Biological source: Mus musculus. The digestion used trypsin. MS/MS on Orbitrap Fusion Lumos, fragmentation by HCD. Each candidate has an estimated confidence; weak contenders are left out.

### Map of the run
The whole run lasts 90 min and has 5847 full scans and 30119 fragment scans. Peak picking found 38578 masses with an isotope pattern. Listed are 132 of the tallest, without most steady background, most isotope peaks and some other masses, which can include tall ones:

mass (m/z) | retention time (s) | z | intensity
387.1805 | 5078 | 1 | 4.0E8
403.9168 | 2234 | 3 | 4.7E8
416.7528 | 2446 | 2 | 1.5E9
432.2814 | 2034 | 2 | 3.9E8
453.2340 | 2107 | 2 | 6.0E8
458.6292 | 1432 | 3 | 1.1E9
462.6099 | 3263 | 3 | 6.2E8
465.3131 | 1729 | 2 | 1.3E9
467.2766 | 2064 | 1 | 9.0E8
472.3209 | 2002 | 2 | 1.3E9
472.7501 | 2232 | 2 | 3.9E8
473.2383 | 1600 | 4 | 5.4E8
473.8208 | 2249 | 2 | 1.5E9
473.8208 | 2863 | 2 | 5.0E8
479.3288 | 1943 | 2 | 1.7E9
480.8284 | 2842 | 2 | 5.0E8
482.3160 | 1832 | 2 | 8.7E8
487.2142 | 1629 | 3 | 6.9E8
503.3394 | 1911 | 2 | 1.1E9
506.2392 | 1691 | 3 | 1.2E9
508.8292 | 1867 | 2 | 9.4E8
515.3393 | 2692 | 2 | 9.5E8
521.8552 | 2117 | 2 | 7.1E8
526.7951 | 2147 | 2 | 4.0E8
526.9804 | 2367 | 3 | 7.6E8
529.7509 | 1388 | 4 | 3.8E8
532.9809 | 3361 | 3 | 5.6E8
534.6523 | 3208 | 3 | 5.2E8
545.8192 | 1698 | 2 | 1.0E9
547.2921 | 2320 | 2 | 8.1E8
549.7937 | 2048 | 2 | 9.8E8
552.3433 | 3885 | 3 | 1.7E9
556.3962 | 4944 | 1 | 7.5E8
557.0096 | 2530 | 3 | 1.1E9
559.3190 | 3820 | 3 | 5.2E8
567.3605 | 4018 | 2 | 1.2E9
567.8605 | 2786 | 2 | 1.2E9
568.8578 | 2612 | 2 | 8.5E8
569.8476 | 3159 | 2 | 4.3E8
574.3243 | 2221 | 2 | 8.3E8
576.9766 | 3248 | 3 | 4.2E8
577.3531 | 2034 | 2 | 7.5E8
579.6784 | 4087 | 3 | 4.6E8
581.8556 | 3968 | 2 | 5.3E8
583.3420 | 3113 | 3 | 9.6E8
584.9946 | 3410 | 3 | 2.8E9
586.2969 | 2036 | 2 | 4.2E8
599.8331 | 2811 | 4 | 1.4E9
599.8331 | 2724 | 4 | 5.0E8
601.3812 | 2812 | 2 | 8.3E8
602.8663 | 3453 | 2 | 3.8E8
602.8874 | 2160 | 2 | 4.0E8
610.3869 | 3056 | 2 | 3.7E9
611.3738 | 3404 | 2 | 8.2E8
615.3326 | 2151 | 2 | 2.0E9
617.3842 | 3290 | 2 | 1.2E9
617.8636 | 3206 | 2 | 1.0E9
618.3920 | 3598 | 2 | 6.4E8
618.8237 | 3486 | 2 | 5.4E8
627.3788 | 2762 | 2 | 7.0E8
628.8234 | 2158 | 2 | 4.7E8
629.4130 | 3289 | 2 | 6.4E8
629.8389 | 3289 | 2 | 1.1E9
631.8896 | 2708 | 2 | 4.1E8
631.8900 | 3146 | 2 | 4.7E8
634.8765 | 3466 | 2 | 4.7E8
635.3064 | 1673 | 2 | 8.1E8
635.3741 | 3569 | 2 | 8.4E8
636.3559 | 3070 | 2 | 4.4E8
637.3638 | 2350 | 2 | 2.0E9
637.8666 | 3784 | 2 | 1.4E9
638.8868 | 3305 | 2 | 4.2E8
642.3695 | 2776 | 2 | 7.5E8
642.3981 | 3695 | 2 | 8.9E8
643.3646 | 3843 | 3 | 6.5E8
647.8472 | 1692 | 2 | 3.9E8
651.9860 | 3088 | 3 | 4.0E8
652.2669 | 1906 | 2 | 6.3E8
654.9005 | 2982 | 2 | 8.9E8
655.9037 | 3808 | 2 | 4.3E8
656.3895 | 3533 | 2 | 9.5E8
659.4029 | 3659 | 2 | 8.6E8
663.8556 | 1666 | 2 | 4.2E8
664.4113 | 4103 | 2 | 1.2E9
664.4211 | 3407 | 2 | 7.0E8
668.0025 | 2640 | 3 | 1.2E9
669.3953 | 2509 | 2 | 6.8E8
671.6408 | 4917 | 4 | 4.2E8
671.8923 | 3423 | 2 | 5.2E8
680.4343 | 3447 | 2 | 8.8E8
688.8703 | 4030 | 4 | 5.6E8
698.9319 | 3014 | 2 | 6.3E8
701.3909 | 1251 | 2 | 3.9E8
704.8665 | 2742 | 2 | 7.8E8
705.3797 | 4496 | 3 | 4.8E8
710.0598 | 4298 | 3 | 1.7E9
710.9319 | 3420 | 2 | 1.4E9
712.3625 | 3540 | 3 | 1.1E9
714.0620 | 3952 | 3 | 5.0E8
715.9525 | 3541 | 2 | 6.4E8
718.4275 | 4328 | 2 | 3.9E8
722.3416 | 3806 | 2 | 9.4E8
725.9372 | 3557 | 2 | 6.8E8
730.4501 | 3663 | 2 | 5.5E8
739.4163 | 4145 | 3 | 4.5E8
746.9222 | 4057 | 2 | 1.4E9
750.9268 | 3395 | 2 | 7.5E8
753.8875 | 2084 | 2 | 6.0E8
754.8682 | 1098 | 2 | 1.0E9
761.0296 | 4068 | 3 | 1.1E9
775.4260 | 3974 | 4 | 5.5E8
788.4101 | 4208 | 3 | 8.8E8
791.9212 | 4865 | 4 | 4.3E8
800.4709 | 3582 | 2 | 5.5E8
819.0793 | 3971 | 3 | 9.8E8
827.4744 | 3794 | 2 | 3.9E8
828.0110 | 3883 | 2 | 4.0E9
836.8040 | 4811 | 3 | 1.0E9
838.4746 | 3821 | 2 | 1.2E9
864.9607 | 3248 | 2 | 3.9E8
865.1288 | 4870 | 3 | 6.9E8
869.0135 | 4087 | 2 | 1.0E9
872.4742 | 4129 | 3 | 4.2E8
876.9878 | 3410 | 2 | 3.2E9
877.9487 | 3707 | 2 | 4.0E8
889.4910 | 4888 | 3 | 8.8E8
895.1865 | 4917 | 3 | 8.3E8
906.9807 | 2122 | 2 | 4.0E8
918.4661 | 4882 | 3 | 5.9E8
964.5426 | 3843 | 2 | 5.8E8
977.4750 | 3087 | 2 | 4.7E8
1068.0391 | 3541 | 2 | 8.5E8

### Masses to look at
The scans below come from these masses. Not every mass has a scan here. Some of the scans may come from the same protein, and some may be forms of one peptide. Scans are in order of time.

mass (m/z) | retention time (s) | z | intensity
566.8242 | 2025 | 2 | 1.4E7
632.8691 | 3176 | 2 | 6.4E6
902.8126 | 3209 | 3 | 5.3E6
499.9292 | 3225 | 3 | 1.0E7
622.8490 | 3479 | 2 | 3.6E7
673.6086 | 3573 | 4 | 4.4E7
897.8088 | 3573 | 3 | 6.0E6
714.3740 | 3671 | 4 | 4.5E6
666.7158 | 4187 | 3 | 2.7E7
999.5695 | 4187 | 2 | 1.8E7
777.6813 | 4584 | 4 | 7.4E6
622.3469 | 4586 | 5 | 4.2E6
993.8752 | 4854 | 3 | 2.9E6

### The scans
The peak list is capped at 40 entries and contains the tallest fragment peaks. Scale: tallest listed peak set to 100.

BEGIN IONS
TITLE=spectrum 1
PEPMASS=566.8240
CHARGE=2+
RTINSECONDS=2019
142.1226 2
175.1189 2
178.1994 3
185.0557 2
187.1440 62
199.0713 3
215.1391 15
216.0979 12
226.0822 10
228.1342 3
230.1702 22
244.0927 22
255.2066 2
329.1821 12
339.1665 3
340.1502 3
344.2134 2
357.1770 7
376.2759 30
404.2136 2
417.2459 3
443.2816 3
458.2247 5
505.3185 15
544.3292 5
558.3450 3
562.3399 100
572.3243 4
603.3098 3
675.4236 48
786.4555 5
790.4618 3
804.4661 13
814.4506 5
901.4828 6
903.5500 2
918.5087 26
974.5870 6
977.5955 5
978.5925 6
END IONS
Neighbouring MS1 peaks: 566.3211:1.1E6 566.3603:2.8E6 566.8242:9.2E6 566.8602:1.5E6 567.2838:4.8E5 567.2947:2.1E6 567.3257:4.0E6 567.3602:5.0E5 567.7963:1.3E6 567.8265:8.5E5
Candidate: TINELGEK[TMT6plex]
P(correct): 0.99
Ions assigned: {"562.3399": "y3", "187.1440": "a2", "675.4236": "y4", "376.2759": "y1", "918.5087": "y6", "244.0927": "NE internal", "230.1702": "whole tag", "215.1391": "b2", "505.3185": "y2", "804.4661": "y5", "216.0979": "NE-CO internal", "329.1821": "b3", "226.0822": "NE-H2O internal", "357.1770": "INE internal", "901.4828": "y6-NH3", "544.3292": "y3-H2O", "458.2247": "b4", "786.4555": "y5-H2O", "339.1665": "INE-H2O internal", "228.1342": "IN internal"}

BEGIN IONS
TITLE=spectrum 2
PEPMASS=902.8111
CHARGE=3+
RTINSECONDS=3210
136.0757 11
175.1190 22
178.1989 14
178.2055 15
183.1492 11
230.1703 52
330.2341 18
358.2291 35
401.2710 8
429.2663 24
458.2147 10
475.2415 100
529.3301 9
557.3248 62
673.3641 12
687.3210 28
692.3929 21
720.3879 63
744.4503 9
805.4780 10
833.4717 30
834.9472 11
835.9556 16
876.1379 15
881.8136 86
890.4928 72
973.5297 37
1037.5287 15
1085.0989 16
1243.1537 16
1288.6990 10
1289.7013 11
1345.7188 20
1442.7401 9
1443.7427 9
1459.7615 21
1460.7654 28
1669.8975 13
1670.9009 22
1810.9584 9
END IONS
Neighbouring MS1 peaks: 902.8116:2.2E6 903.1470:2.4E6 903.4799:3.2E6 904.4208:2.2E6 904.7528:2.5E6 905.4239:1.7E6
Candidate: [TMT6plex]-QAQYLGM[Oxidation]PINGPFK[TMT6plex]PDHYR
P(correct): 0.99
Ions assigned: {"475.2415": "y3", "890.4928": "b6", "720.3879": "b4", "557.3248": "b3", "230.1703": "whole tag", "973.5297": "b7-CH4SO", "358.2291": "b1", "833.4717": "b5", "687.3210": "y5", "1460.7654": "y10 iso1", "429.2663": "b2", "175.1190": "y1", "1670.9009": "y12 iso1", "692.3929": "a4", "1459.7615": "y10", "1345.7188": "y9", "330.2341": "a1", "1037.5287": "b7", "1669.8975": "y12", "673.3641": "y9²⁺", "1289.7013": "y8 iso1", "136.0757": "Y immonium", "805.4780": "a5", "1288.6990": "y8", "458.2147": "y3-NH3", "1443.7427": "y10-NH3 iso1", "1442.7401": "y10-NH3", "529.3301": "a3", "401.2710": "a2"}

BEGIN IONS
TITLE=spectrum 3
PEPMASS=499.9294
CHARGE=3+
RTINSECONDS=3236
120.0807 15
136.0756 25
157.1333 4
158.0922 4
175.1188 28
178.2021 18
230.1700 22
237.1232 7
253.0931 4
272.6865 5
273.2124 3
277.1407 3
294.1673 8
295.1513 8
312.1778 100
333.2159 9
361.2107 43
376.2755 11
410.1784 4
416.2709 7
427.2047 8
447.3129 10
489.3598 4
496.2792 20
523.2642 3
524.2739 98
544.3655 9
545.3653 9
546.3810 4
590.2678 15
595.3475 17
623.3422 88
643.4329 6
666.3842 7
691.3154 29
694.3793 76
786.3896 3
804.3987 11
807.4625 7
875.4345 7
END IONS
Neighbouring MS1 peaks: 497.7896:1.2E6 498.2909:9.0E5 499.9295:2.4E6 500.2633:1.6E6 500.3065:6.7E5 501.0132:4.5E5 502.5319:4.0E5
Candidate: [TMT6plex]-MYVALTYDHR
P(correct): 0.99
Ions assigned: {"312.1778": "y2", "524.2739": "b2", "623.3422": "b3", "694.3793": "b4", "361.2107": "b1", "691.3154": "y5", "175.1188": "y1", "136.0756": "Y immonium", "230.1700": "whole tag", "496.2792": "a2", "595.3475": "a3", "590.2678": "y4", "804.3987": "y6", "333.2159": "a1", "294.1673": "y2-H2O", "427.2047": "y3", "295.1513": "y2-NH3", "807.4625": "b5", "666.3842": "a4", "875.4345": "y7", "410.1784": "y3-NH3", "253.0931": "DH internal", "158.0922": "y1-NH3", "786.3896": "y6-H2O"}

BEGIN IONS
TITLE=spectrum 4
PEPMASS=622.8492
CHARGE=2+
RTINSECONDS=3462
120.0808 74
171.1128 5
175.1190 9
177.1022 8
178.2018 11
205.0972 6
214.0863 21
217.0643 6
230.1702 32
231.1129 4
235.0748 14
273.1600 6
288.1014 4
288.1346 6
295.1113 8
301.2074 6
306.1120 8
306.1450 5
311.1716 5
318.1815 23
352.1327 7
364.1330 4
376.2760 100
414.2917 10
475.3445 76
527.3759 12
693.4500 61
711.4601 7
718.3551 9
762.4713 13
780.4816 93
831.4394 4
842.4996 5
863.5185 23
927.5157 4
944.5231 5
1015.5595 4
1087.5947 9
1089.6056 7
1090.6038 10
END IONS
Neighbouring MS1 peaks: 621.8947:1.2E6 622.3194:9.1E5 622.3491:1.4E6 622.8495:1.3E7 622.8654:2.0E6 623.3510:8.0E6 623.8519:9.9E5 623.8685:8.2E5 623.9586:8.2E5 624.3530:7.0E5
Candidate: LGFM[Oxidation]SAFVK[TMT6plex]
P(correct): 0.99
Ions assigned: {"376.2760": "y1", "780.4816": "y5", "475.3445": "y2", "120.0808": "F immonium", "693.4500": "y4", "230.1702": "whole tag", "318.1815": "b3", "863.5185": "y6-CH4SO", "235.0748": "M[Oxidation]S internal", "762.4713": "y5-H2O", "306.1120": "M[Oxidation]SA internal", "295.1113": "FM[Oxidation] internal", "177.1022": "GF-CO internal", "352.1327": "GFM[Oxidation] internal", "288.1346": "SAF-H2O internal", "217.0643": "M[Oxidation]S-H2O internal", "205.0972": "GF internal", "171.1128": "b2", "306.1450": "SAF internal", "927.5157": "y6", "288.1014": "M[Oxidation]SA-H2O internal"}

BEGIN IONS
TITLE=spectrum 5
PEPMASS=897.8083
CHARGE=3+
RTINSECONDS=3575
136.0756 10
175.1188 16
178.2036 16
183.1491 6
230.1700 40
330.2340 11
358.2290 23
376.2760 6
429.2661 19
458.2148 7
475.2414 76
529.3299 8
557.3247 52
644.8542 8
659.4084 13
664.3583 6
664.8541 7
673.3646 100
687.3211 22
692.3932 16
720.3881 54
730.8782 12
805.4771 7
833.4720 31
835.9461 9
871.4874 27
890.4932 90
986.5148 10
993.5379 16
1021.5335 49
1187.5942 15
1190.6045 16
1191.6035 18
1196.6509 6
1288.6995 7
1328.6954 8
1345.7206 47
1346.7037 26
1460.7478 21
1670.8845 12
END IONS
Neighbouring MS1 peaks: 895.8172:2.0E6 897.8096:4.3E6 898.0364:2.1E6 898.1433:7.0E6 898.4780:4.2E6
Compared with scan 2, this peptide measures about 15.01 Da lighter. The peaks in common include scan 2's b5, b6, y1, y3, y5, y8, y9 and y9²⁺.
Candidate: [TMT6plex]-QAQYLGMPIN[Deamidated]GPFK[TMT6plex]PDHYR
P(correct): 0.99
Ions assigned: {"673.3646": "y9²⁺", "890.4932": "b6", "475.2414": "y3", "720.3881": "b4", "557.3247": "b3", "1021.5335": "b7", "1345.7206": "y9", "230.1700": "whole tag", "833.4720": "b5", "1346.7037": "b10", "358.2290": "b1", "687.3211": "y5", "1460.7478": "y10", "429.2661": "b2", "993.5379": "a7", "175.1188": "y1", "692.3932": "a4", "659.4084": "GPFK[TMT6plex] internal", "730.8782": "y10²⁺", "1670.8845": "y12", "330.2340": "a1", "136.0756": "Y immonium", "986.5148": "y15²⁺", "835.9461": "y12²⁺", "529.3299": "a3", "644.8542": "y8²⁺", "1328.6954": "b10-H2O", "1288.6995": "y8", "458.2148": "y3-NH3", "805.4771": "a5", "664.8541": "y9-NH3²⁺", "664.3583": "y9-H2O²⁺"}

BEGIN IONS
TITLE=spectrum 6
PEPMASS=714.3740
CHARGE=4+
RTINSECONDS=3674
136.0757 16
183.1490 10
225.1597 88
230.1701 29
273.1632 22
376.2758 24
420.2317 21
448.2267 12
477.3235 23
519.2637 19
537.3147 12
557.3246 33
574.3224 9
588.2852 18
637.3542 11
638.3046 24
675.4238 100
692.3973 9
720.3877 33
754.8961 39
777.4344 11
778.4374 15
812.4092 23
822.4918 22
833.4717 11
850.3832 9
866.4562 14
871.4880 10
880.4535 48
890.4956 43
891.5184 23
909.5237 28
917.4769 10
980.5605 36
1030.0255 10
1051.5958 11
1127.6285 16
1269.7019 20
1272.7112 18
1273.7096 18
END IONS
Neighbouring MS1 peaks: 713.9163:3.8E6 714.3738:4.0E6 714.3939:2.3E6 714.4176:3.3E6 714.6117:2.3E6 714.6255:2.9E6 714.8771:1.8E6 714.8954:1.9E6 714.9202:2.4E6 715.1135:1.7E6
Compared with scan 5, this peptide measures about 163.06 Da heavier. Recurring here: that scan's b3, b4, b5 and b6. Shifted by that mass, divided by the ion's charge: that scan's y3 to 638.3046 (y4 here), y5 to 850.3832 (y6 here), y9²⁺ to 754.8961 (y10²⁺ here), y10²⁺ to 812.4092 (y11²⁺ here), y12²⁺ to 917.4769 (y13²⁺ here).
Candidate: [TMT6plex]-QAQYLGMPIN[Deamidated]GPFK[TMT6plex]PDHYRY
P(correct): 0.99
Ions assigned: {"890.4956": "b6", "754.8961": "y10²⁺", "557.3246": "b3", "720.3877": "b4", "230.1701": "whole tag", "638.3046": "y4", "812.4092": "y11²⁺", "136.0757": "Y immonium", "833.4717": "b5", "917.4769": "y13²⁺", "850.3832": "y6", "692.3973": "a4"}

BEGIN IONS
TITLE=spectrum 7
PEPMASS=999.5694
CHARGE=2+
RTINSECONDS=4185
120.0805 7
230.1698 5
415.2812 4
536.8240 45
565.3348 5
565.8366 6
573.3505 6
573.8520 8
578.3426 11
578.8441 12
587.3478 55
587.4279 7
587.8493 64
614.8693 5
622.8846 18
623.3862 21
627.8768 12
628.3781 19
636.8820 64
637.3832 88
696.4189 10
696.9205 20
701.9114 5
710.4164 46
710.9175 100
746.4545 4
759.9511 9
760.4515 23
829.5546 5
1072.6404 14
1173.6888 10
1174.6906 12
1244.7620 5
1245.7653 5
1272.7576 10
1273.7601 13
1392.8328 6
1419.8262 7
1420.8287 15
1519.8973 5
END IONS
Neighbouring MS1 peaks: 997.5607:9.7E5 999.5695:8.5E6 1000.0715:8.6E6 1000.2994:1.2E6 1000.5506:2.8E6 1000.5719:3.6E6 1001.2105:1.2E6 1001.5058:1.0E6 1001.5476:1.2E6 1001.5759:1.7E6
Candidate: [TMT6plex]-K[TMT6plex]LEQDTVFVLANY
P(correct): 0.99
Ions assigned: {"637.3832": "b7²⁺ iso1", "587.8493": "b6²⁺ iso1", "636.8820": "b7²⁺", "587.3478": "b6²⁺", "710.4164": "b8²⁺", "1072.6404": "b5", "1273.7601": "b7 iso1", "627.8768": "b7-H2O²⁺", "578.8441": "b6-H2O²⁺ iso1", "1174.6906": "b6 iso1", "578.3426": "b6-H2O²⁺", "1272.7576": "b7", "1173.6888": "b6", "759.9511": "b9²⁺", "587.4279": "b1", "1419.8262": "b8", "120.0805": "F immonium", "1245.7653": "a7 iso1", "230.1698": "whole tag", "829.5546": "b3", "1244.7620": "a7"}

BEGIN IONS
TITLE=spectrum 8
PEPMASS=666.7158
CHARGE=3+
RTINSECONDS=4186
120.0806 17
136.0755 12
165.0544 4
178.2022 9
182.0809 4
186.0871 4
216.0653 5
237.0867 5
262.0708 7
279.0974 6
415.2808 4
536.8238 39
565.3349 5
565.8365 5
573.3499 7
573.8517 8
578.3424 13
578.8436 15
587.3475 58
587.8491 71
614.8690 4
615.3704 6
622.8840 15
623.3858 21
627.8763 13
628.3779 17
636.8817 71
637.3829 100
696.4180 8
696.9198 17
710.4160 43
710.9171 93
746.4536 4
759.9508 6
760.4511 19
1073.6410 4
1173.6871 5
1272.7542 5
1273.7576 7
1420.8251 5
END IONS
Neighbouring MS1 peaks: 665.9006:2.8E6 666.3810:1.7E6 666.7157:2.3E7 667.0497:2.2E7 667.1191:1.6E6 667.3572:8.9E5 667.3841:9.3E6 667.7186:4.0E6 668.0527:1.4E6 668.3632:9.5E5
Same neutral mass as scan 7, at another charge and at about the same time. The peaks in common include scan 7's b6, b6²⁺, b7, b7²⁺, b8²⁺ and b9²⁺.
Candidate: [TMT6plex]-K[TMT6plex]LEQDTVFVLANY
P(correct): 0.99
Ions assigned: {"637.3829": "b7²⁺ iso1", "636.8817": "b7²⁺", "587.8491": "b6²⁺ iso1", "587.3475": "b6²⁺", "710.4160": "b8²⁺", "536.8238": "b5²⁺", "120.0806": "F immonium", "628.3779": "b7-H2O²⁺ iso1", "578.8436": "b6-H2O²⁺ iso1", "627.8763": "b7-H2O²⁺", "578.3424": "b6-H2O²⁺", "136.0755": "Y immonium", "1273.7576": "b7 iso1", "279.0974": "y2-NH3", "759.9508": "b9²⁺", "1272.7542": "b7", "1173.6871": "b6", "182.0809": "y1", "415.2808": "b3²⁺", "186.0871": "AN internal"}

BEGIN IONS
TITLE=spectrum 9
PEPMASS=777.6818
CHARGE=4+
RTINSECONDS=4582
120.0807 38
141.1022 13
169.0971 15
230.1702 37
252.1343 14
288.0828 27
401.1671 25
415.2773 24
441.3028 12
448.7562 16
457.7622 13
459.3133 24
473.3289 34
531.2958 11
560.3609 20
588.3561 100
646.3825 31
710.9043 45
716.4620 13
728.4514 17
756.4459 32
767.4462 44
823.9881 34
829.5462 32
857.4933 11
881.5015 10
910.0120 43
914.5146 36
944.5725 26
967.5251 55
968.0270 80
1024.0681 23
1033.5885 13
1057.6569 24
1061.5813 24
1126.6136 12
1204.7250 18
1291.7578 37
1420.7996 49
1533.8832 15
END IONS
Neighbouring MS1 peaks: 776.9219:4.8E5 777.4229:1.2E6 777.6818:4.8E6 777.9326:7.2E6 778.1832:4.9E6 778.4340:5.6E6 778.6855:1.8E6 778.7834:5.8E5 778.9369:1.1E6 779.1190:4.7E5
Candidate: K[TMT6plex]TEPATGFIDGDLIESFLDISRPK[TMT6plex]
P(correct): 0.99
Ions assigned: {"588.3561": "b3", "968.0270": "y15²⁺ iso1", "967.5251": "y15²⁺", "1420.7996": "y10", "710.9043": "y10²⁺", "767.4462": "y11²⁺", "910.0120": "y14²⁺", "120.0807": "F immonium", "230.1702": "whole tag", "1291.7578": "y9", "914.5146": "b7", "823.9881": "y12²⁺", "473.3289": "y2", "829.5462": "y5", "756.4459": "b5", "646.3825": "y9²⁺", "288.0828": "DGD internal", "944.5725": "y6", "401.1671": "IDGD internal", "1061.5813": "b8", "1057.6569": "y7", "415.2773": "y5²⁺", "459.3133": "b2", "1024.0681": "y16²⁺", "560.3609": "a3", "1204.7250": "y8", "728.4514": "a5", "448.7562": "b7-H2O²⁺", "1533.8832": "y11", "169.0971": "PA internal", "716.4620": "y4", "141.1022": "PA-CO internal", "457.7622": "b7²⁺", "1033.5885": "a8", "441.3028": "b2-H2O", "531.2958": "b8²⁺", "857.4933": "b6", "881.5015": "y13²⁺"}

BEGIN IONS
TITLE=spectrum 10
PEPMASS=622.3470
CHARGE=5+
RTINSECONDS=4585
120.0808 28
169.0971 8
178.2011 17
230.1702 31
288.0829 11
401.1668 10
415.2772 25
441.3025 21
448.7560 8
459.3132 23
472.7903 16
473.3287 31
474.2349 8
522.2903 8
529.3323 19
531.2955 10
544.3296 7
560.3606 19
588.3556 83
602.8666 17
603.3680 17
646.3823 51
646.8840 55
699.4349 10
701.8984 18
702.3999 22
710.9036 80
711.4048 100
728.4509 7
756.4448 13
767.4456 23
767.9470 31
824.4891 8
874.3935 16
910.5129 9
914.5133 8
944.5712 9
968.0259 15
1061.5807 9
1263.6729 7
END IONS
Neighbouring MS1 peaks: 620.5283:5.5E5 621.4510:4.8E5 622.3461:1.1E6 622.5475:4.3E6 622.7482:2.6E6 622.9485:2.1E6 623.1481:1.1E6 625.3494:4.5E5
Same neutral mass as scan 9, at another charge and at about the same time. The peaks in common include scan 9's b8, b8²⁺, y2, y5²⁺, y6, y9²⁺, y10²⁺ and y11²⁺.
Candidate: K[TMT6plex]TEPATGFIDGDLIESFLDISRPK[TMT6plex]
P(correct): 0.98
Ions assigned: {"711.4048": "y10²⁺ iso1", "588.3556": "b3", "710.9036": "y10²⁺", "646.8840": "y9²⁺ iso1", "646.3823": "y9²⁺", "473.3287": "y2", "230.1702": "whole tag", "767.9470": "y11²⁺ iso1", "120.0808": "F immonium", "415.2772": "y5²⁺", "459.3132": "b2", "767.4456": "y11²⁺", "702.3999": "y10-H2O²⁺ iso1", "441.3025": "b2-H2O", "529.3323": "y7²⁺", "560.3606": "a3", "701.8984": "y10-H2O²⁺", "603.3680": "y8²⁺ iso1", "602.8666": "y8²⁺", "472.7903": "y6²⁺", "756.4448": "b5", "288.0829": "DGD internal", "401.1668": "IDGD internal", "699.4349": "y4-NH3", "531.2955": "b8²⁺", "944.5712": "y6", "1061.5807": "b8", "448.7560": "b7-H2O²⁺", "914.5133": "b7", "169.0971": "PA internal", "522.2903": "b8-H2O²⁺", "474.2349": "PATGF internal", "728.4509": "a5"}

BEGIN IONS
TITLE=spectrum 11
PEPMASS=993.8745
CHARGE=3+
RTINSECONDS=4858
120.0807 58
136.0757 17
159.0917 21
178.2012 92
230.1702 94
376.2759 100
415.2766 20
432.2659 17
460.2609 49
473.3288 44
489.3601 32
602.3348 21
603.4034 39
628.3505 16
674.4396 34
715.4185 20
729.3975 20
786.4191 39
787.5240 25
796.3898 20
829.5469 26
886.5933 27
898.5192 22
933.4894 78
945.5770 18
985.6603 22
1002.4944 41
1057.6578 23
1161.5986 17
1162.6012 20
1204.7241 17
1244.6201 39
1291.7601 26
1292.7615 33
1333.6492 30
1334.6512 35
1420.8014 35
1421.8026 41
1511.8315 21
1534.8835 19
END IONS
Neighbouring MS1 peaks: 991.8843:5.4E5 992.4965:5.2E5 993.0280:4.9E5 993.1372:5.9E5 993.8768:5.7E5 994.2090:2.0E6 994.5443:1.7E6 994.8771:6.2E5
Against scan 9, this peptide measures about 128.10 Da lighter. The peaks in common include that scan's y2, y5, y5²⁺, y7, y8, y9 and y10. Shifted by that mass: scan 9's b3 to 460.2609 (b2 here), b5 to 628.3505 (b4 here), b6 to 729.3975 (b5 here), b7 to 786.4191 (b6 here), b8 to 933.4894 (b7 here).
Candidate: [TMT6plex]-TEPATGFIDGDLIESFLDISRPK[TMT6plex]
P(correct): 0.99
Ions assigned: {"376.2759": "y1", "230.1702": "whole tag", "933.4894": "b7", "120.0807": "F immonium", "460.2609": "b2", "473.3288": "y2", "1421.8026": "y10 iso1", "786.4191": "b6", "1334.6512": "b11 iso1", "1420.8014": "y10", "1292.7615": "y9 iso1", "1333.6492": "b11", "829.5469": "y5", "1291.7601": "y9", "1057.6578": "y7", "1162.6012": "b9 iso1", "729.3975": "b5", "415.2766": "y5²⁺", "1161.5986": "b9", "432.2659": "a2", "1204.7241": "y8", "628.3505": "b4"}

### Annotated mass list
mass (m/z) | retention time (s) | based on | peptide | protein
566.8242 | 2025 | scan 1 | TINELGEK[TMT6plex] | Dlst
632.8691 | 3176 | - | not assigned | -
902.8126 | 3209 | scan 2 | [TMT6plex]-QAQYLGM[Oxidation]PINGPFK[TMT6plex]PDHYR | Ahcy
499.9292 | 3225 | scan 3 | [TMT6plex]-MYVALTYDHR | Dlst
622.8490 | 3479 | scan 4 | LGFM[Oxidation]SAFVK[TMT6plex] | Dlst
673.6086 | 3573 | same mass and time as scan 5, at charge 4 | [TMT6plex]-QAQYLGMPIN[Deamidated]GPFK[TMT6plex]PDHYR | Ahcy
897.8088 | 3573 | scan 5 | [TMT6plex]-QAQYLGMPIN[Deamidated]GPFK[TMT6plex]PDHYR | Ahcy
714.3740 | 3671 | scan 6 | [TMT6plex]-QAQYLGMPIN[Deamidated]GPFK[TMT6plex]PDHYRY | Ahcy
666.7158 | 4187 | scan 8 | [TMT6plex]-K[TMT6plex]LEQDTVFVLANY | Serpina1e
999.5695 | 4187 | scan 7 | [TMT6plex]-K[TMT6plex]LEQDTVFVLANY | Serpina1e
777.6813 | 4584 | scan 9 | K[TMT6plex]TEPATGFIDGDLIESFLDISRPK[TMT6plex] | Ddb1
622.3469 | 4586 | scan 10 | K[TMT6plex]TEPATGFIDGDLIESFLDISRPK[TMT6plex] | Ddb1
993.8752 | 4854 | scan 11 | [TMT6plex]-TEPATGFIDGDLIESFLDISRPK[TMT6plex] | Ddb1

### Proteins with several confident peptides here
- Scans 1, 3 and 4: 3 peptides of Dihydrolipoyllysine-residue succinyltransferase component of 2-oxoglutarate dehydrogenase complex, mitochondrial (Dlst, Q9D2G2). These scans cover residues 279-287, 347-354 and 417-426 of its 454 residues.
- Scans 2, 5 and 6: 2 peptides of Adenosylhomocysteinase (Ahcy, P50247). These scans cover residues 413-432 of its 432 residues.
- Scans 9, 10 and 11: 2 peptides of DNA damage-binding protein 1 (Ddb1, Q3U1J4). These scans cover residues 1081-1104 of its 1140 residues.